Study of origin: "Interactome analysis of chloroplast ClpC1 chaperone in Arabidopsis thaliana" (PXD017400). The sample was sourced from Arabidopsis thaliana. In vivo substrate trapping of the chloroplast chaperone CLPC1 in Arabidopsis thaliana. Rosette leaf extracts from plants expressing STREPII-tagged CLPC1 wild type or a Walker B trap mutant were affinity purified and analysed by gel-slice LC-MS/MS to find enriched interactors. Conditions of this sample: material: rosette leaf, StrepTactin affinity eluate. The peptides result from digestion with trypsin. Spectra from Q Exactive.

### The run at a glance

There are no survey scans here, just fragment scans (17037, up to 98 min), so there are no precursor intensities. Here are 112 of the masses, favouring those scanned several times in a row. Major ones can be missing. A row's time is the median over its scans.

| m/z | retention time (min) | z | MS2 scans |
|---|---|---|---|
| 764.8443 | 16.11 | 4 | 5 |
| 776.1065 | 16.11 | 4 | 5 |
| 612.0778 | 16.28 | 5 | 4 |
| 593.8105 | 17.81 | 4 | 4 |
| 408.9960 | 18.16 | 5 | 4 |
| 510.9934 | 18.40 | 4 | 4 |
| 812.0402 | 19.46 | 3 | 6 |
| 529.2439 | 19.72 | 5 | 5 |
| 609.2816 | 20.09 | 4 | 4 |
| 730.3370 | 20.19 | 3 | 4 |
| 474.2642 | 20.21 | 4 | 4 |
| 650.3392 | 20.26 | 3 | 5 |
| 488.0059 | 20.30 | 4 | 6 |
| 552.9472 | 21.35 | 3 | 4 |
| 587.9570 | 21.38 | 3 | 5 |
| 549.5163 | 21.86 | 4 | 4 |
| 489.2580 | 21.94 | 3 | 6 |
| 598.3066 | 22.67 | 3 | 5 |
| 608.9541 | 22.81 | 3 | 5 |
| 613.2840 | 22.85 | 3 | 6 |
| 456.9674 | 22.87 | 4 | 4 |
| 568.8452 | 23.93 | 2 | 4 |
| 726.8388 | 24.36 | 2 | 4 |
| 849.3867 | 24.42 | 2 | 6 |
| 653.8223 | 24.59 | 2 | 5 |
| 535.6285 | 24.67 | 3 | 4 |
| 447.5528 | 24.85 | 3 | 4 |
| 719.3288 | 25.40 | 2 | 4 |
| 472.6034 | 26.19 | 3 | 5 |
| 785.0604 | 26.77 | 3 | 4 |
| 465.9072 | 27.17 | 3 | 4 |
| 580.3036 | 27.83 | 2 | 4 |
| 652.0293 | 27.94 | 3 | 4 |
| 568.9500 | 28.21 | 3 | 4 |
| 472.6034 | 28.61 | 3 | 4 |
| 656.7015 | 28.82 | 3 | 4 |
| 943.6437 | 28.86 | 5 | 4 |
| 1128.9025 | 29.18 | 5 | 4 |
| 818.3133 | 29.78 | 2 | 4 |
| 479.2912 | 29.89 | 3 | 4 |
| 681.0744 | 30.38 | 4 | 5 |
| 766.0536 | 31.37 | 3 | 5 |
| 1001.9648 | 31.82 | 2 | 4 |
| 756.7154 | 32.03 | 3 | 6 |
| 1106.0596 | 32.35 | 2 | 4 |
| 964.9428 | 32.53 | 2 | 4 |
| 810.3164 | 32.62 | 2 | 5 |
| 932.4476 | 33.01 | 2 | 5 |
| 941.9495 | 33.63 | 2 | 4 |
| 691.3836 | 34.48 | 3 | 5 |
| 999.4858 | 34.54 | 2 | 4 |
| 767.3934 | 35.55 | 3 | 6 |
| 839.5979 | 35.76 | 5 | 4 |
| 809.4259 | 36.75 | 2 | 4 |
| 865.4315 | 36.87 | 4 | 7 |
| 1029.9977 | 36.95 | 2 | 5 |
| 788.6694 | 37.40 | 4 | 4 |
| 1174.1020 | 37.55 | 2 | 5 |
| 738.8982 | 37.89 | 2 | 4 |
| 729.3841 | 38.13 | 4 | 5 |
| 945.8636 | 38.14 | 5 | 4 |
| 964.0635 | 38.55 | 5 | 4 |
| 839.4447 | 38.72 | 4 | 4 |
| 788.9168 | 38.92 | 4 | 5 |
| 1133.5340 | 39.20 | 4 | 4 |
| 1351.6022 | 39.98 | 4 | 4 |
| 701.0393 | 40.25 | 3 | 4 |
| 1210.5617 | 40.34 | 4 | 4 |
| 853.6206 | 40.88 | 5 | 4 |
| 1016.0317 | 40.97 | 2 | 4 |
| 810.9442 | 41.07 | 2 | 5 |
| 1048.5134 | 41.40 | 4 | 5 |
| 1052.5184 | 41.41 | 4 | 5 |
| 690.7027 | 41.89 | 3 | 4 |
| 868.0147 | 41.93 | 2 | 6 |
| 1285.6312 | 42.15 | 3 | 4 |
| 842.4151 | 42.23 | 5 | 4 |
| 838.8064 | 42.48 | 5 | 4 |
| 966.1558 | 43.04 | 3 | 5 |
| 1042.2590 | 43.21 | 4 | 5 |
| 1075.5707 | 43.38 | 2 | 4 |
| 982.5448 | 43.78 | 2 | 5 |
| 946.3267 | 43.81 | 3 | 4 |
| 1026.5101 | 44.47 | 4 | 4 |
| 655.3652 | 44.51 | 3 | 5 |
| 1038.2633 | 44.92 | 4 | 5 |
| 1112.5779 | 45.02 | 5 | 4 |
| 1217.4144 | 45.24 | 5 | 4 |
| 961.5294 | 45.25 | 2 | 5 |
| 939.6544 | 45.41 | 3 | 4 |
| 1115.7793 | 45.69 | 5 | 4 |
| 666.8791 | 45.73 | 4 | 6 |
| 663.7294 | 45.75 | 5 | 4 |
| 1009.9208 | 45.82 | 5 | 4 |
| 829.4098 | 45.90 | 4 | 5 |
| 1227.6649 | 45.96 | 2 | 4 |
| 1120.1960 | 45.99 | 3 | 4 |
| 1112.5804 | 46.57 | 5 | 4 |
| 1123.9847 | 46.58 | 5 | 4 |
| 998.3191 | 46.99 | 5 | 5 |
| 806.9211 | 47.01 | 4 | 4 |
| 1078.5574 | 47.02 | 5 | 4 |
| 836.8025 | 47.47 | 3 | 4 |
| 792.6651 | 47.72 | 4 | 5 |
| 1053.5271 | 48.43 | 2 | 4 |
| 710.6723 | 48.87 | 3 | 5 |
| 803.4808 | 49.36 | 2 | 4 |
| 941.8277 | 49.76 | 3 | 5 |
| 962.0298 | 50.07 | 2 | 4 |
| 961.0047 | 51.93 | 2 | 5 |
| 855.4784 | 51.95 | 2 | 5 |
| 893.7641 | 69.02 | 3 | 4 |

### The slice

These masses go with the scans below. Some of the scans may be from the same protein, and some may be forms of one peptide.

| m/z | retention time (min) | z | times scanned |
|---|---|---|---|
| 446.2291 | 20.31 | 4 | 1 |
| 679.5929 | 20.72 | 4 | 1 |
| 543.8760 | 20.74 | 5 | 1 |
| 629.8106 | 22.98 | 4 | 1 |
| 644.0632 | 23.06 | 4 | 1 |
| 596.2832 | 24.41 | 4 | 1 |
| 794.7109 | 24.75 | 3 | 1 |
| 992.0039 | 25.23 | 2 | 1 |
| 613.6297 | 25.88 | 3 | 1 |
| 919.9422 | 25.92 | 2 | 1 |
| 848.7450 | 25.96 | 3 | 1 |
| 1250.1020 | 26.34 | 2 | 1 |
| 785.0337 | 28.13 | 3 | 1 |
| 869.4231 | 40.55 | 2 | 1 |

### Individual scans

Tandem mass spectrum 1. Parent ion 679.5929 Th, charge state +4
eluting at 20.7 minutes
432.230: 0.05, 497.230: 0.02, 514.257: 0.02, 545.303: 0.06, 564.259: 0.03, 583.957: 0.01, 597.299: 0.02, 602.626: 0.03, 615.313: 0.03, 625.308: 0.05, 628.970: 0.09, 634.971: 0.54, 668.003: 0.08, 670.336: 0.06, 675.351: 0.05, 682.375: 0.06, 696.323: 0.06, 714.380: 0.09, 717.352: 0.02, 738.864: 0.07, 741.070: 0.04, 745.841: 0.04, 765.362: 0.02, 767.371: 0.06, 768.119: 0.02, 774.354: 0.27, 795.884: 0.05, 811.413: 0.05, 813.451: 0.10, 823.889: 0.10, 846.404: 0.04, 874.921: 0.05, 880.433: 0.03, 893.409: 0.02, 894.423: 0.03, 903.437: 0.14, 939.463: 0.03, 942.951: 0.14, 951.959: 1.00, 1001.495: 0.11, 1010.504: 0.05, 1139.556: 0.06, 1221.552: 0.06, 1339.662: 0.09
Top candidate: AKQGETVVPGGTGGHSLEAQEHLAEGR (confidence 0.99)
Matched peaks: 497.230 b5-NH3, 514.257 b5, 545.303 y5, 597.299 b6-H2O, 602.626 y18^3, 615.313 b6, 634.971 y19^3, 668.003 y20^3, 670.336 y12^2, 682.375 y6, 714.380 b7, 738.864 y13^2, 767.371 y14^2, 795.884 y15^2, 811.413 y7, 813.451 b8, 846.404 y16^2, 874.921 y17^2, 880.433 b19-NH3^2, 894.423 y18-H2O^2, 903.437 y18^2, 939.463 y8, 942.951 y19-H2O^2, 951.959 y19^2, 1001.495 y20^2, 1010.504 y9, 1139.556 y10, 1339.662 y12

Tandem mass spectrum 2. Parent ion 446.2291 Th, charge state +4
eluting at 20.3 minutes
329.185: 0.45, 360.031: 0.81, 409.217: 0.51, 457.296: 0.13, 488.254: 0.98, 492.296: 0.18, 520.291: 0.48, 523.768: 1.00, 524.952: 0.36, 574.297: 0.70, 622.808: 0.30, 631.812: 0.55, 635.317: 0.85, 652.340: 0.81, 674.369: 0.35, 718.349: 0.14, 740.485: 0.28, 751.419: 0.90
Top candidate: SRIYDTASHVKDYAR (confidence 0.99)
Matched peaks: 409.217 y3, 488.254 y8^2, 492.296 a4, 520.291 b4, 523.768 y9^2, 574.297 y10^2, 622.808 y11-H2O^2, 631.812 y11^2, 635.317 b5, 652.340 y5, 718.349 b6-H2O, 751.419 y6

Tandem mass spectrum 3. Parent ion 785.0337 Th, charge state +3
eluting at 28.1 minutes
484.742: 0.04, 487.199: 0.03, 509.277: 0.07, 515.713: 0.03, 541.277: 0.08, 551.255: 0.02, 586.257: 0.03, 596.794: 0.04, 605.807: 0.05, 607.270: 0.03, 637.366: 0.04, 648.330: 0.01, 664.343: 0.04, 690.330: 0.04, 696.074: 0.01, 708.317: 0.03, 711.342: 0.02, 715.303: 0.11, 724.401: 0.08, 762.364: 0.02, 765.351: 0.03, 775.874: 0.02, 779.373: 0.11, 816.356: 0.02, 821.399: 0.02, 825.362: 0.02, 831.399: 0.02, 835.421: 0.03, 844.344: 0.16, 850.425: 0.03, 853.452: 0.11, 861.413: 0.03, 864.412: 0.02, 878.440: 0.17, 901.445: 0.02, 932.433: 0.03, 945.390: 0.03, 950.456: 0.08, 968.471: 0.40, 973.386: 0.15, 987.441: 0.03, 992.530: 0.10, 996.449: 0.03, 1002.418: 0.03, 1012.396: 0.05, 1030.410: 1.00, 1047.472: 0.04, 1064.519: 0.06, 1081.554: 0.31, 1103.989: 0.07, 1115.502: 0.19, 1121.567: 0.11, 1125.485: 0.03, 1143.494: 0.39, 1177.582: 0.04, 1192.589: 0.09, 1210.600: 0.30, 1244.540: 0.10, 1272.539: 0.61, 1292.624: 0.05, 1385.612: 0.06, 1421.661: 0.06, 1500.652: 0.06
Top candidate: [Formyl]-SGGERAEEEGIEIDESKFTNK (confidence 0.65) or S[Formyl]GGERAEEEGIEIDESKFTNK (confidence 0.20)
Too few site-determining ions to place the modification firmly.
Matched peaks for the leading candidate: 484.742 y8^2, 487.199 b9^2, 509.277 y4, 515.713 b10^2, 541.277 y9^2, 586.257 b6, 596.794 y10-H2O^2, 605.807 y10^2, 637.366 y5, 715.303 b7, 724.401 y6, 816.356 a8, 844.344 b8, 853.452 y7, 945.390 a9, 950.456 y8-H2O, 968.471 y8, 973.386 b9, 987.441 b18-H2O^2, 996.449 b18^2, 1002.418 a10, 1012.396 b10-H2O, 1030.410 b10, 1064.519 y9-NH3, 1081.554 y9, 1103.989 b20^2, 1115.502 a11, 1125.485 b11-H2O, 1143.494 b11, 1192.589 y10-H2O, 1210.600 y10, 1244.540 a12, 1272.539 b12, 1385.612 b13, 1500.652 b14

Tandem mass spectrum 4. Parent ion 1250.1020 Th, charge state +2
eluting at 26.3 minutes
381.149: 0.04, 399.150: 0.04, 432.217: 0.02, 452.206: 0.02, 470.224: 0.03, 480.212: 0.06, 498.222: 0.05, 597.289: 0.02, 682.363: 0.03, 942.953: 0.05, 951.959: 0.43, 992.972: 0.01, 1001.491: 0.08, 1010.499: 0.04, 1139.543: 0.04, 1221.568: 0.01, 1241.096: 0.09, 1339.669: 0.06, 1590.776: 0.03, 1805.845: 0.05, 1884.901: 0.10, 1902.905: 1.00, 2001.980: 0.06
Against scan 1, this peptide measures about 216.15 Da lighter. The peaks in common include that scan's y6, y9, y10, y12, y19^2 and y20^2. Shifted by that mass: that scan's b6 to 399.150 (b4 here), b7 to 498.222 (b5 here), b8 to 597.289 (b6 here).
Top candidate: [Gln->pyro-Glu]-QGETVVPGGTGGHSLEAQEHLAEGR (confidence 0.90)
Matched peaks: 399.150 b4, 432.217 y4, 470.224 a5, 480.212 b5-H2O, 498.222 b5, 597.289 b6, 682.363 y6, 942.953 y19-H2O^2, 951.959 y19^2, 992.972 y20-NH3^2, 1001.491 y20^2, 1010.499 y9, 1139.543 y10, 1241.096 parent-H2O^2, 1339.669 y12, 1590.776 y15, 1805.845 y18, 1884.901 y19-H2O, 1902.905 y19, 2001.980 y20

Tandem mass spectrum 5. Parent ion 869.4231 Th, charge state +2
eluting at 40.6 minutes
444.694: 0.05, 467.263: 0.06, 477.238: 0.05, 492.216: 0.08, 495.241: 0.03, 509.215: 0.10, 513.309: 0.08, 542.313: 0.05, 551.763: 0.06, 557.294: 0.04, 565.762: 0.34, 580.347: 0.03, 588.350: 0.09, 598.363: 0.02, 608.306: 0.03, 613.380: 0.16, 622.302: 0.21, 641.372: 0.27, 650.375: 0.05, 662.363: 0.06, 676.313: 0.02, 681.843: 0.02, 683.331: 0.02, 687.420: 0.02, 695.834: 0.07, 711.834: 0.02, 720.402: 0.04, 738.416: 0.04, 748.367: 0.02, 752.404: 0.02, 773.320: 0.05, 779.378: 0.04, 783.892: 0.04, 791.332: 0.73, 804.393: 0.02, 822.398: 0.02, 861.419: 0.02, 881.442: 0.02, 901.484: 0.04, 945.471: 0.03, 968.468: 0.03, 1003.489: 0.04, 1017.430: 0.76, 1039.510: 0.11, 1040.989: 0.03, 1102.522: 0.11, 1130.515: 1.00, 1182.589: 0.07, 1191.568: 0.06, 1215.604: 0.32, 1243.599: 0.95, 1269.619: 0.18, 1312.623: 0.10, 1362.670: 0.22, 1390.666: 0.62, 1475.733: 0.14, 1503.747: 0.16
Top candidate: RDGYPSDPELIFLTD (confidence 0.99)
Matched peaks: 444.694 b8^2, 477.238 y4-H2O, 492.216 b4, 495.241 y4, 509.215 b9^2, 565.762 b10^2, 622.302 b11^2, 676.313 b6, 695.834 b12^2, 773.320 b7-H2O, 791.332 b7, 1017.430 b9, 1102.522 a10, 1130.515 b10, 1215.604 a11, 1243.599 b11, 1362.670 a12, 1390.666 b12, 1503.747 b13

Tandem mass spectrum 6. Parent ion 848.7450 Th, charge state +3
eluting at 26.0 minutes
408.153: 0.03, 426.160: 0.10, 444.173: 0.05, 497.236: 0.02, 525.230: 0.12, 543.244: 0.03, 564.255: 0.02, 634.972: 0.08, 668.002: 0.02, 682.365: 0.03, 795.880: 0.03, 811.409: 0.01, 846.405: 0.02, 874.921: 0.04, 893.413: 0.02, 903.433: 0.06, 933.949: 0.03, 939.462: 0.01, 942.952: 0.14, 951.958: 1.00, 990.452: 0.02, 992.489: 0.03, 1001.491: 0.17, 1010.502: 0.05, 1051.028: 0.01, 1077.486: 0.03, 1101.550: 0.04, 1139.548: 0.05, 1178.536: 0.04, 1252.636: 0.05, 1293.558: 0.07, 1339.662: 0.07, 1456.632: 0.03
Compared with scan 4, this peptide measures about 45.02 Da heavier. Shared peaks include that scan's y6, y9, y10, y12, y19^2 and y20^2. Moved by the same mass: that scan's b4 to 444.173, b5 to 543.244.
Top candidate: [Formyl]-QGETVVPGGTGGHSLEAQEHLAEGR (confidence 0.90)
Matched peaks: 426.160 b4-H2O, 444.173 b4, 525.230 b5-H2O, 543.244 b5, 682.365 y6, 795.880 y15^2, 811.409 y7, 846.405 y16^2, 874.921 y17^2, 903.433 y18^2, 939.462 y8, 942.952 y19-H2O^2, 951.958 y19^2, 992.489 y9-H2O, 1001.491 y20^2, 1010.502 y9, 1051.028 y21^2, 1101.550 y22^2, 1139.548 y10, 1252.636 y11, 1339.662 y12

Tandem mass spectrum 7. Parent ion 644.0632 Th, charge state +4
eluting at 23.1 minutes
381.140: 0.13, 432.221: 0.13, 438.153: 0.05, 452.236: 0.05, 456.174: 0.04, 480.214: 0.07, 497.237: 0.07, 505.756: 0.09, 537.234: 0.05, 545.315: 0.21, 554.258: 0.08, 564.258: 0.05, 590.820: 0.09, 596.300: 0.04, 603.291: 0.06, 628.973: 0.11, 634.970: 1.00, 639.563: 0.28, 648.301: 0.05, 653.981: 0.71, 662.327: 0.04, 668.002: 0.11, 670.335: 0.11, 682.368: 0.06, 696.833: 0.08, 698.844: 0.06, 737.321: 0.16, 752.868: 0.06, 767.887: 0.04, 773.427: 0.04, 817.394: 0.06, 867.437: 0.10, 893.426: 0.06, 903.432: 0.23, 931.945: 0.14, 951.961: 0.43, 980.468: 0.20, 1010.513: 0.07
Top candidate: QGETVVPGGTGGH[Carbamidomethyl]SLEAQEHLAEGR (confidence 0.15) or QGETVVPGGTGGHSLE[Carbamidomethyl]AQEHLAEGR (confidence 0.10)
Too few site-determining ions to place the modification firmly.
Matched peaks for the leading candidate: 432.221 y4, 497.237 b5-H2O, 505.756 y9^2, 596.300 b6-H2O, 639.563 parent-H2O^4, 653.981 y19^3, 670.335 y12^2, 682.368 y6, 903.432 y17^2, 931.945 y18^2, 980.468 y19^2, 1010.513 y9

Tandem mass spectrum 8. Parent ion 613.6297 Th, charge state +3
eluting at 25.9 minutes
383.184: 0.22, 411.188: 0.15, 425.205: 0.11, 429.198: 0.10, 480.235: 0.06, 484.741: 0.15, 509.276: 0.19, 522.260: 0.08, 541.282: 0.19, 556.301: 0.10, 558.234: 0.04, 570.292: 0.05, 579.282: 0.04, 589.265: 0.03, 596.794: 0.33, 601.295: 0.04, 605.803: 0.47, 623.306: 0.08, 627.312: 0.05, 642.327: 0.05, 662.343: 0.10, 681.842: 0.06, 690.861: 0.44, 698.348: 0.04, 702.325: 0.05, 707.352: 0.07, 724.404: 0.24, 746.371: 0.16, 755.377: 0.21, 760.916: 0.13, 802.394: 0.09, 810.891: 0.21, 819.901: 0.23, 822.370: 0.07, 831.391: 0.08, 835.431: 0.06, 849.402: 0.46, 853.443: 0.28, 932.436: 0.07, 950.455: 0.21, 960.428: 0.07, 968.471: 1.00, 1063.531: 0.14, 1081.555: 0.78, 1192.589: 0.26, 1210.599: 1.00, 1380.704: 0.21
Top candidate: AEEEGIEIDESKFTNK (confidence 0.99)
Matched peaks: 429.198 EEGI internal, 484.741 y8^2, 509.276 y4, 541.282 y9^2, 596.794 y10-H2O^2, 605.803 y10^2, 662.343 y11^2, 690.861 y12^2, 724.404 y6, 746.371 y13-H2O^2, 755.377 y13^2, 810.891 y14-H2O^2, 819.901 y14^2, 835.431 y7-H2O, 853.443 y7, 950.455 y8-H2O, 968.471 y8, 1081.555 y9, 1192.589 y10-H2O, 1210.599 y10, 1380.704 y12

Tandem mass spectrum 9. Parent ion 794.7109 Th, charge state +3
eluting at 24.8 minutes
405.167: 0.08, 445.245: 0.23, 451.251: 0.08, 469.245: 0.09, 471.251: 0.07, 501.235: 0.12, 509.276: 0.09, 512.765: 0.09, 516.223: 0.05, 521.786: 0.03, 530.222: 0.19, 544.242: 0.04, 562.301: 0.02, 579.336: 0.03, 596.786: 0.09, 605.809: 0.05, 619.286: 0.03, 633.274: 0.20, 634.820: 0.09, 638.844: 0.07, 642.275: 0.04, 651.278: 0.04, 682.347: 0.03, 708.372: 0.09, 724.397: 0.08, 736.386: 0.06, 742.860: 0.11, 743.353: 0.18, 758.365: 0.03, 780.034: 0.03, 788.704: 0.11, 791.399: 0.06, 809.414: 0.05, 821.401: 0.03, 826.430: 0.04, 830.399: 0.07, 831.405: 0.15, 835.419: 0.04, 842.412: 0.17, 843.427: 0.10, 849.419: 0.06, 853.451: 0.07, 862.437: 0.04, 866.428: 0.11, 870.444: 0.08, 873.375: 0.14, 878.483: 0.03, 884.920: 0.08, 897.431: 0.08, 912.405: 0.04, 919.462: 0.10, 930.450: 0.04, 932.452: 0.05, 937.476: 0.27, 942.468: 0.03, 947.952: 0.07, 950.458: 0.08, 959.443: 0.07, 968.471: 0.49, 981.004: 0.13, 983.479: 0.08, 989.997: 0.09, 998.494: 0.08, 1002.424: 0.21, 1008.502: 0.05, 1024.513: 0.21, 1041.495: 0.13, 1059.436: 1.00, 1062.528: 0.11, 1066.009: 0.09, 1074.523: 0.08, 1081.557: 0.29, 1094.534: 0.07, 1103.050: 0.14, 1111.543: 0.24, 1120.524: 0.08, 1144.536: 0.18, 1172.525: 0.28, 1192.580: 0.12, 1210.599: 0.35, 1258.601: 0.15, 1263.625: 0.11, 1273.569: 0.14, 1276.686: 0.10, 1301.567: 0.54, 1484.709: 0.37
Top candidate: SGGE[Carbamidomethyl]RAEEEGIEIDESKFTNK (confidence 0.25) or [Carbamidomethyl]-SGGERAEEEGIEIDESKFTNK (confidence 0.20) or SGGERAE[Carbamidomethyl]EEGIEIDESKFTNK (confidence 0.10) or SGGERAEE[Carbamidomethyl]EGIEIDESKFTNK (confidence 0.10)
Too few site-determining ions to place the modification firmly.
Matched peaks for the leading candidate: 509.276 y4, 530.222 b10^2, 544.242 b5, 605.809 y10^2, 642.275 b12-H2O^2, 651.278 b12^2, 682.347 y12-NH3^2, 724.397 y6, 788.704 parent-H2O^3, 853.451 y7, 873.375 b8, 950.458 y8-H2O, 968.471 y8, 1002.424 b9, 1059.436 b10, 1081.557 y9, 1172.525 b11, 1192.580 y10-H2O, 1210.599 y10, 1273.569 a12, 1301.567 b12

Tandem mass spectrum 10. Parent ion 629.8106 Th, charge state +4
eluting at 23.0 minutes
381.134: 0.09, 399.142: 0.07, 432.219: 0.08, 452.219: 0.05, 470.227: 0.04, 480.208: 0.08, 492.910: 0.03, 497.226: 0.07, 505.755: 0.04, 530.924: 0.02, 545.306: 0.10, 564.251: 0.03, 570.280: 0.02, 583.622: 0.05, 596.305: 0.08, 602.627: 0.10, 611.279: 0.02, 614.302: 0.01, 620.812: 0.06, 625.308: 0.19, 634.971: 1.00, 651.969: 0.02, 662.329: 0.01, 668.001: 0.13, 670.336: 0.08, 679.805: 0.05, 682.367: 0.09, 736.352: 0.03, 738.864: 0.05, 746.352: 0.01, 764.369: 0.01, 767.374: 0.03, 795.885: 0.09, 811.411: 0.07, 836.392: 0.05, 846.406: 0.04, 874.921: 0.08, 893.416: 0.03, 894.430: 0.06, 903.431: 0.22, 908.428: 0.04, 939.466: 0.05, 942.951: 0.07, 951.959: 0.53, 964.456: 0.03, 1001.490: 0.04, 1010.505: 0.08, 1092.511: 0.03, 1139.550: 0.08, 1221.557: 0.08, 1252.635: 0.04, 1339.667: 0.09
Relative to scan 4, the neutral mass is about 17.02 Da heavier. Shared peaks include that scan's y4, y6, y9, y10, y12, y19^2 and y20^2. Shifted by that mass: that scan's b6 to 614.302.
Top candidate: QGETVVPGGTGGHSLEAQEHLAEGR (confidence 0.99)
Matched peaks: 432.219 y4, 470.227 y8^2, 492.910 y13^3, 497.226 b5-H2O, 505.755 y9^2, 530.924 y15^3, 545.306 y5, 570.280 y10^2, 583.622 y17^3, 596.305 b6-H2O, 602.627 y18^3, 614.302 b6, 625.308 parent-H2O^4, 634.971 y19^3, 668.001 y20^3, 670.336 y12^2, 682.367 y6, 738.864 y13^2, 767.374 y14^2, 795.885 y15^2, 811.411 y7, 846.406 y16^2, 874.921 y17^2, 894.430 y18-H2O^2, 903.431 y18^2, 939.466 y8, 942.951 y19-H2O^2, 951.959 y19^2, 1001.490 y20^2, 1010.505 y9, 1139.550 y10, 1252.635 y11, 1339.667 y12

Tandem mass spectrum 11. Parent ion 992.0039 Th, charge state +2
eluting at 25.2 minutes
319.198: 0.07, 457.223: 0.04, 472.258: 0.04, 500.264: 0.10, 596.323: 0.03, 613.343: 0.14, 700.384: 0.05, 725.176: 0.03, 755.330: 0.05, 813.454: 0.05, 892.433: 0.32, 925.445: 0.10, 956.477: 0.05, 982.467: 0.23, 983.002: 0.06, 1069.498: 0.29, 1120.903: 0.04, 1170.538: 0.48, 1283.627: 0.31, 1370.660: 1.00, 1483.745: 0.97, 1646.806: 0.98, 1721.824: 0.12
Top candidate: AKHYLSLTSGGLGAYSDSR (confidence 0.99)
Matched peaks: 500.264 b4, 596.323 b5-NH3, 613.343 b5, 700.384 b6, 755.330 y7, 813.454 b7, 892.433 y17^2, 925.445 y9, 956.477 y18^2, 982.467 y10, 983.002 parent-H2O^2, 1069.498 y11, 1170.538 y12, 1283.627 y13, 1370.660 y14, 1483.745 y15, 1646.806 y16, 1721.824 b17

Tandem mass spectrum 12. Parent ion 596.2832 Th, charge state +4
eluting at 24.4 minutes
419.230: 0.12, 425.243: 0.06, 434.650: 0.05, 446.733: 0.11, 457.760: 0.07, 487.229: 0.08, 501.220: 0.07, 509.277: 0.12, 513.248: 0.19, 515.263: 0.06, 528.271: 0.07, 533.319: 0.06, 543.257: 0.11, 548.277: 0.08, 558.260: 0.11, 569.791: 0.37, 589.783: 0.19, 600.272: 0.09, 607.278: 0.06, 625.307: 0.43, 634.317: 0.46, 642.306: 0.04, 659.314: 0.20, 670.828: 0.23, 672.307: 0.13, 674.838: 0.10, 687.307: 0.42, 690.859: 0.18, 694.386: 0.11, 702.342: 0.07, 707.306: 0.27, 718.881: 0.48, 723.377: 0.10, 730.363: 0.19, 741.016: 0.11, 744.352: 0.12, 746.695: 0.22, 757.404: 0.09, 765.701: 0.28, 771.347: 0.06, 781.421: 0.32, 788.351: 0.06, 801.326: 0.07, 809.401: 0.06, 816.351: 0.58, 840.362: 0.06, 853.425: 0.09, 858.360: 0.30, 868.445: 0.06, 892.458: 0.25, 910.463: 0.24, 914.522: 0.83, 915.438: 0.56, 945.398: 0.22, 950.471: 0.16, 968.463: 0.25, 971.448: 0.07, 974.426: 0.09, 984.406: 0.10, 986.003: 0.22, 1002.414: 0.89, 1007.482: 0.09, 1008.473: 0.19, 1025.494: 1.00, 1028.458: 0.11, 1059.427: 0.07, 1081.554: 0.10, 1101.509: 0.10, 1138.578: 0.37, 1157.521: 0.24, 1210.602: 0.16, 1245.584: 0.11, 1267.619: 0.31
Top candidate: SGGERAEEEGIEIDESK[Carbamidomethyl]FTNK (confidence 0.70)
Matched peaks: 446.733 y7-H2O^2, 487.229 b5, 509.277 y4, 513.248 y8^2, 558.260 b6, 569.791 y9^2, 625.307 y10-H2O^2, 634.317 y10^2, 659.314 a7, 687.307 b7, 690.859 y11^2, 694.386 y5, 746.695 y19^3, 765.701 y20^3, 781.421 y6, 788.351 a8, 816.351 b8, 892.458 y7-H2O, 910.463 y7, 945.398 b9, 974.426 a10, 984.406 b10-H2O, 1002.414 b10, 1007.482 y8-H2O, 1008.473 y8-NH3, 1025.494 y8, 1138.578 y9, 1267.619 y10

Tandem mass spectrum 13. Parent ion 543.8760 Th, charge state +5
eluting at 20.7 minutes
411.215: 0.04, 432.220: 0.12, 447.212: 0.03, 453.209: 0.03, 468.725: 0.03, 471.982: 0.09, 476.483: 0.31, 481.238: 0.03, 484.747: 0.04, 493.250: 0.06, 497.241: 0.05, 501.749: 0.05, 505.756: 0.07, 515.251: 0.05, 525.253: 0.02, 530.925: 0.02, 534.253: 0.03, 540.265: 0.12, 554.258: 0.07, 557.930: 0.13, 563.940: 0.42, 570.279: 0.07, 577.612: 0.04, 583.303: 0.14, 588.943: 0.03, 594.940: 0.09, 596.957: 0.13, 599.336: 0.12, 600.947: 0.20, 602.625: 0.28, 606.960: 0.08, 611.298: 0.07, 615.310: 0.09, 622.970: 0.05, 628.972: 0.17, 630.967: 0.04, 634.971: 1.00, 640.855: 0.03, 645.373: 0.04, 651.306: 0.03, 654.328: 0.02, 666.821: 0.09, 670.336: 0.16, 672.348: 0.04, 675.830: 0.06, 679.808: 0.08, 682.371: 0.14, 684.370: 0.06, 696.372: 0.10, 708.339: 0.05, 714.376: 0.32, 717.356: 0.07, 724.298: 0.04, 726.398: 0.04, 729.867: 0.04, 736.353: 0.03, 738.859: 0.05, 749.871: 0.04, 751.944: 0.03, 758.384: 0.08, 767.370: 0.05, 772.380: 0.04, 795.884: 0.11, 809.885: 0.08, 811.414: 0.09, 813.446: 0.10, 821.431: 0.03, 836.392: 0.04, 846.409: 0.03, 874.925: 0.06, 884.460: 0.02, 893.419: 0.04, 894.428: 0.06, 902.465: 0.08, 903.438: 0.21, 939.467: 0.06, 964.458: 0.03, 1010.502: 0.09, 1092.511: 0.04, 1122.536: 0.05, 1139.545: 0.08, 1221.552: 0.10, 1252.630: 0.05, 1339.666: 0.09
Same neutral mass as scan 1, in a different charge state and at about the same time. The peaks in common include that scan's y13^2, y14^2, y15^2, y16^2, y17^2, y18^2, y18^3 and y19^3.
Top candidate: AKQGETVVPGGTGGHSLEAQEHLAEGR (confidence 0.99)
Matched peaks: 432.220 y4, 497.241 b5-NH3, 505.756 y9^2, 530.925 y15^3, 540.265 parent-H2O^5, 570.279 y10^2, 583.303 b13-NH3^2, 602.625 y18^3, 615.310 b6, 634.971 y19^3, 670.336 y12^2, 682.371 y6, 696.372 b7-H2O, 714.376 b7, 729.867 y13-H2O^2, 738.859 y13^2, 767.370 y14^2, 795.884 y15^2, 811.414 y7, 813.446 b8, 846.409 y16^2, 874.925 y17^2, 894.428 y18-H2O^2, 903.438 y18^2, 939.467 y8, 1010.502 y9, 1122.536 y10-NH3, 1139.545 y10, 1252.630 y11, 1339.666 y12

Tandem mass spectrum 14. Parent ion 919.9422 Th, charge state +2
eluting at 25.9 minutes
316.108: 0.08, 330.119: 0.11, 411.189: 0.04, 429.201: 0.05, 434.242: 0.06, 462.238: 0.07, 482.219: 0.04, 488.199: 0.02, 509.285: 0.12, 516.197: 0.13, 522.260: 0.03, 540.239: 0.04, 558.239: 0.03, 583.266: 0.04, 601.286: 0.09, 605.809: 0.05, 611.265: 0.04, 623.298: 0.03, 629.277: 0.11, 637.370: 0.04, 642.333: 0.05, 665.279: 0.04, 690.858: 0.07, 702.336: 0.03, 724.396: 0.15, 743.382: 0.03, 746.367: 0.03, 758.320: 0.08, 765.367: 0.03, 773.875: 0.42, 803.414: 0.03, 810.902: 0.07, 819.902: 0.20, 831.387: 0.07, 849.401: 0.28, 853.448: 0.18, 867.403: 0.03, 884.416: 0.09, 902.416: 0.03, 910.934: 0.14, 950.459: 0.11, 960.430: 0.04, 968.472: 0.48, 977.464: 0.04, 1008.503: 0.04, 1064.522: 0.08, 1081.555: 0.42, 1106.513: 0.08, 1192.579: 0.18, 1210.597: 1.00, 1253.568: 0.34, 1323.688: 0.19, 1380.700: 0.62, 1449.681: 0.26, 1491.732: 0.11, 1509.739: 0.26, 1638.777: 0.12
Same neutral mass as scan 8, in a different charge state and at about the same time. The peaks in common include scan 8's y7, y8, y9, y10, y10^2, y12, y12^2 and y14^2.
Top candidate: AEEEGIEIDESKFTNK (confidence 0.99)
Matched peaks: 429.201 EEGI internal, 488.199 a5, 516.197 b5, 601.286 a6, 605.809 y10^2, 611.265 b6-H2O, 629.277 b6, 637.370 y5, 690.858 y12^2, 724.396 y6, 746.367 y13-H2O^2, 758.320 b7, 810.902 y14-H2O^2, 819.902 y14^2, 853.448 y7, 884.416 y15^2, 910.934 parent-H2O^2, 950.459 y8-H2O, 968.472 y8, 1064.522 y9-NH3, 1081.555 y9, 1192.579 y10-H2O, 1210.597 y10, 1323.688 y11, 1380.700 y12, 1491.732 y13-H2O, 1509.739 y13, 1638.777 y14

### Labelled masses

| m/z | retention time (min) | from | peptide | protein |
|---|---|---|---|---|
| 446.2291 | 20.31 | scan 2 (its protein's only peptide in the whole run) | SRIYDTASHVKDYAR | Oleosin family protein (Q9LII2) (rests on one peptide) |
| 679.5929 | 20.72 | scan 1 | AKQGETVVPGGTGGHSLEAQEHLAEGR | EM1 |
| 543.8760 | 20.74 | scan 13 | AKQGETVVPGGTGGHSLEAQEHLAEGR | EM1 |
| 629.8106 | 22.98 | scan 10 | QGETVVPGGTGGHSLEAQEHLAEGR | EM1 |
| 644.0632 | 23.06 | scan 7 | QGETVVPGGTGGH[Carbamidomethyl]SLEAQEHLAEGR (only a guess) | EM1, if the peptide is right |
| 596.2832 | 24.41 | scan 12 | SGGERAEEEGIEIDESK[Carbamidomethyl]FTNK (uncertain) | EM1, if the peptide is right |
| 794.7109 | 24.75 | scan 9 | SGGE[Carbamidomethyl]RAEEEGIEIDESKFTNK (only a guess) | EM1, if the peptide is right |
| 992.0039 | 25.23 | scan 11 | AKHYLSLTSGGLGAYSDSR | GGAT1 (or a close relative) |
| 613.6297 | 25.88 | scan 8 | AEEEGIEIDESKFTNK | EM1 |
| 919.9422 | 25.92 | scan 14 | AEEEGIEIDESKFTNK | EM1 |
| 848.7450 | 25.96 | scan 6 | [Formyl]-QGETVVPGGTGGHSLEAQEHLAEGR | EM1 |
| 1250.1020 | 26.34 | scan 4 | [Gln->pyro-Glu]-QGETVVPGGTGGHSLEAQEHLAEGR | EM1 |
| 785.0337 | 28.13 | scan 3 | [Formyl]-SGGERAEEEGIEIDESKFTNK (site uncertain) | EM1 |
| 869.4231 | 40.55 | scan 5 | RDGYPSDPELIFLTD | GGAT1 (or a close relative) |

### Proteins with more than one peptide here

- Scans 1, 3, 4, 6, 8, 10, 13 and 14: 4 peptides of Em-like protein GEA1 (EM1, Q07187). These scans cover residues 15-41 and 132-152 of its 152 residues. Scans 7, 9 and 12 may belong here too.
- Scans 5 and 11: 2 peptides of Glutamate--glyoxylate aminotransferase 1 (GGAT1, Q9LR30). These scans cover residues 89-107 and 123-137 of its 481 residues. Each could also come from a close relative.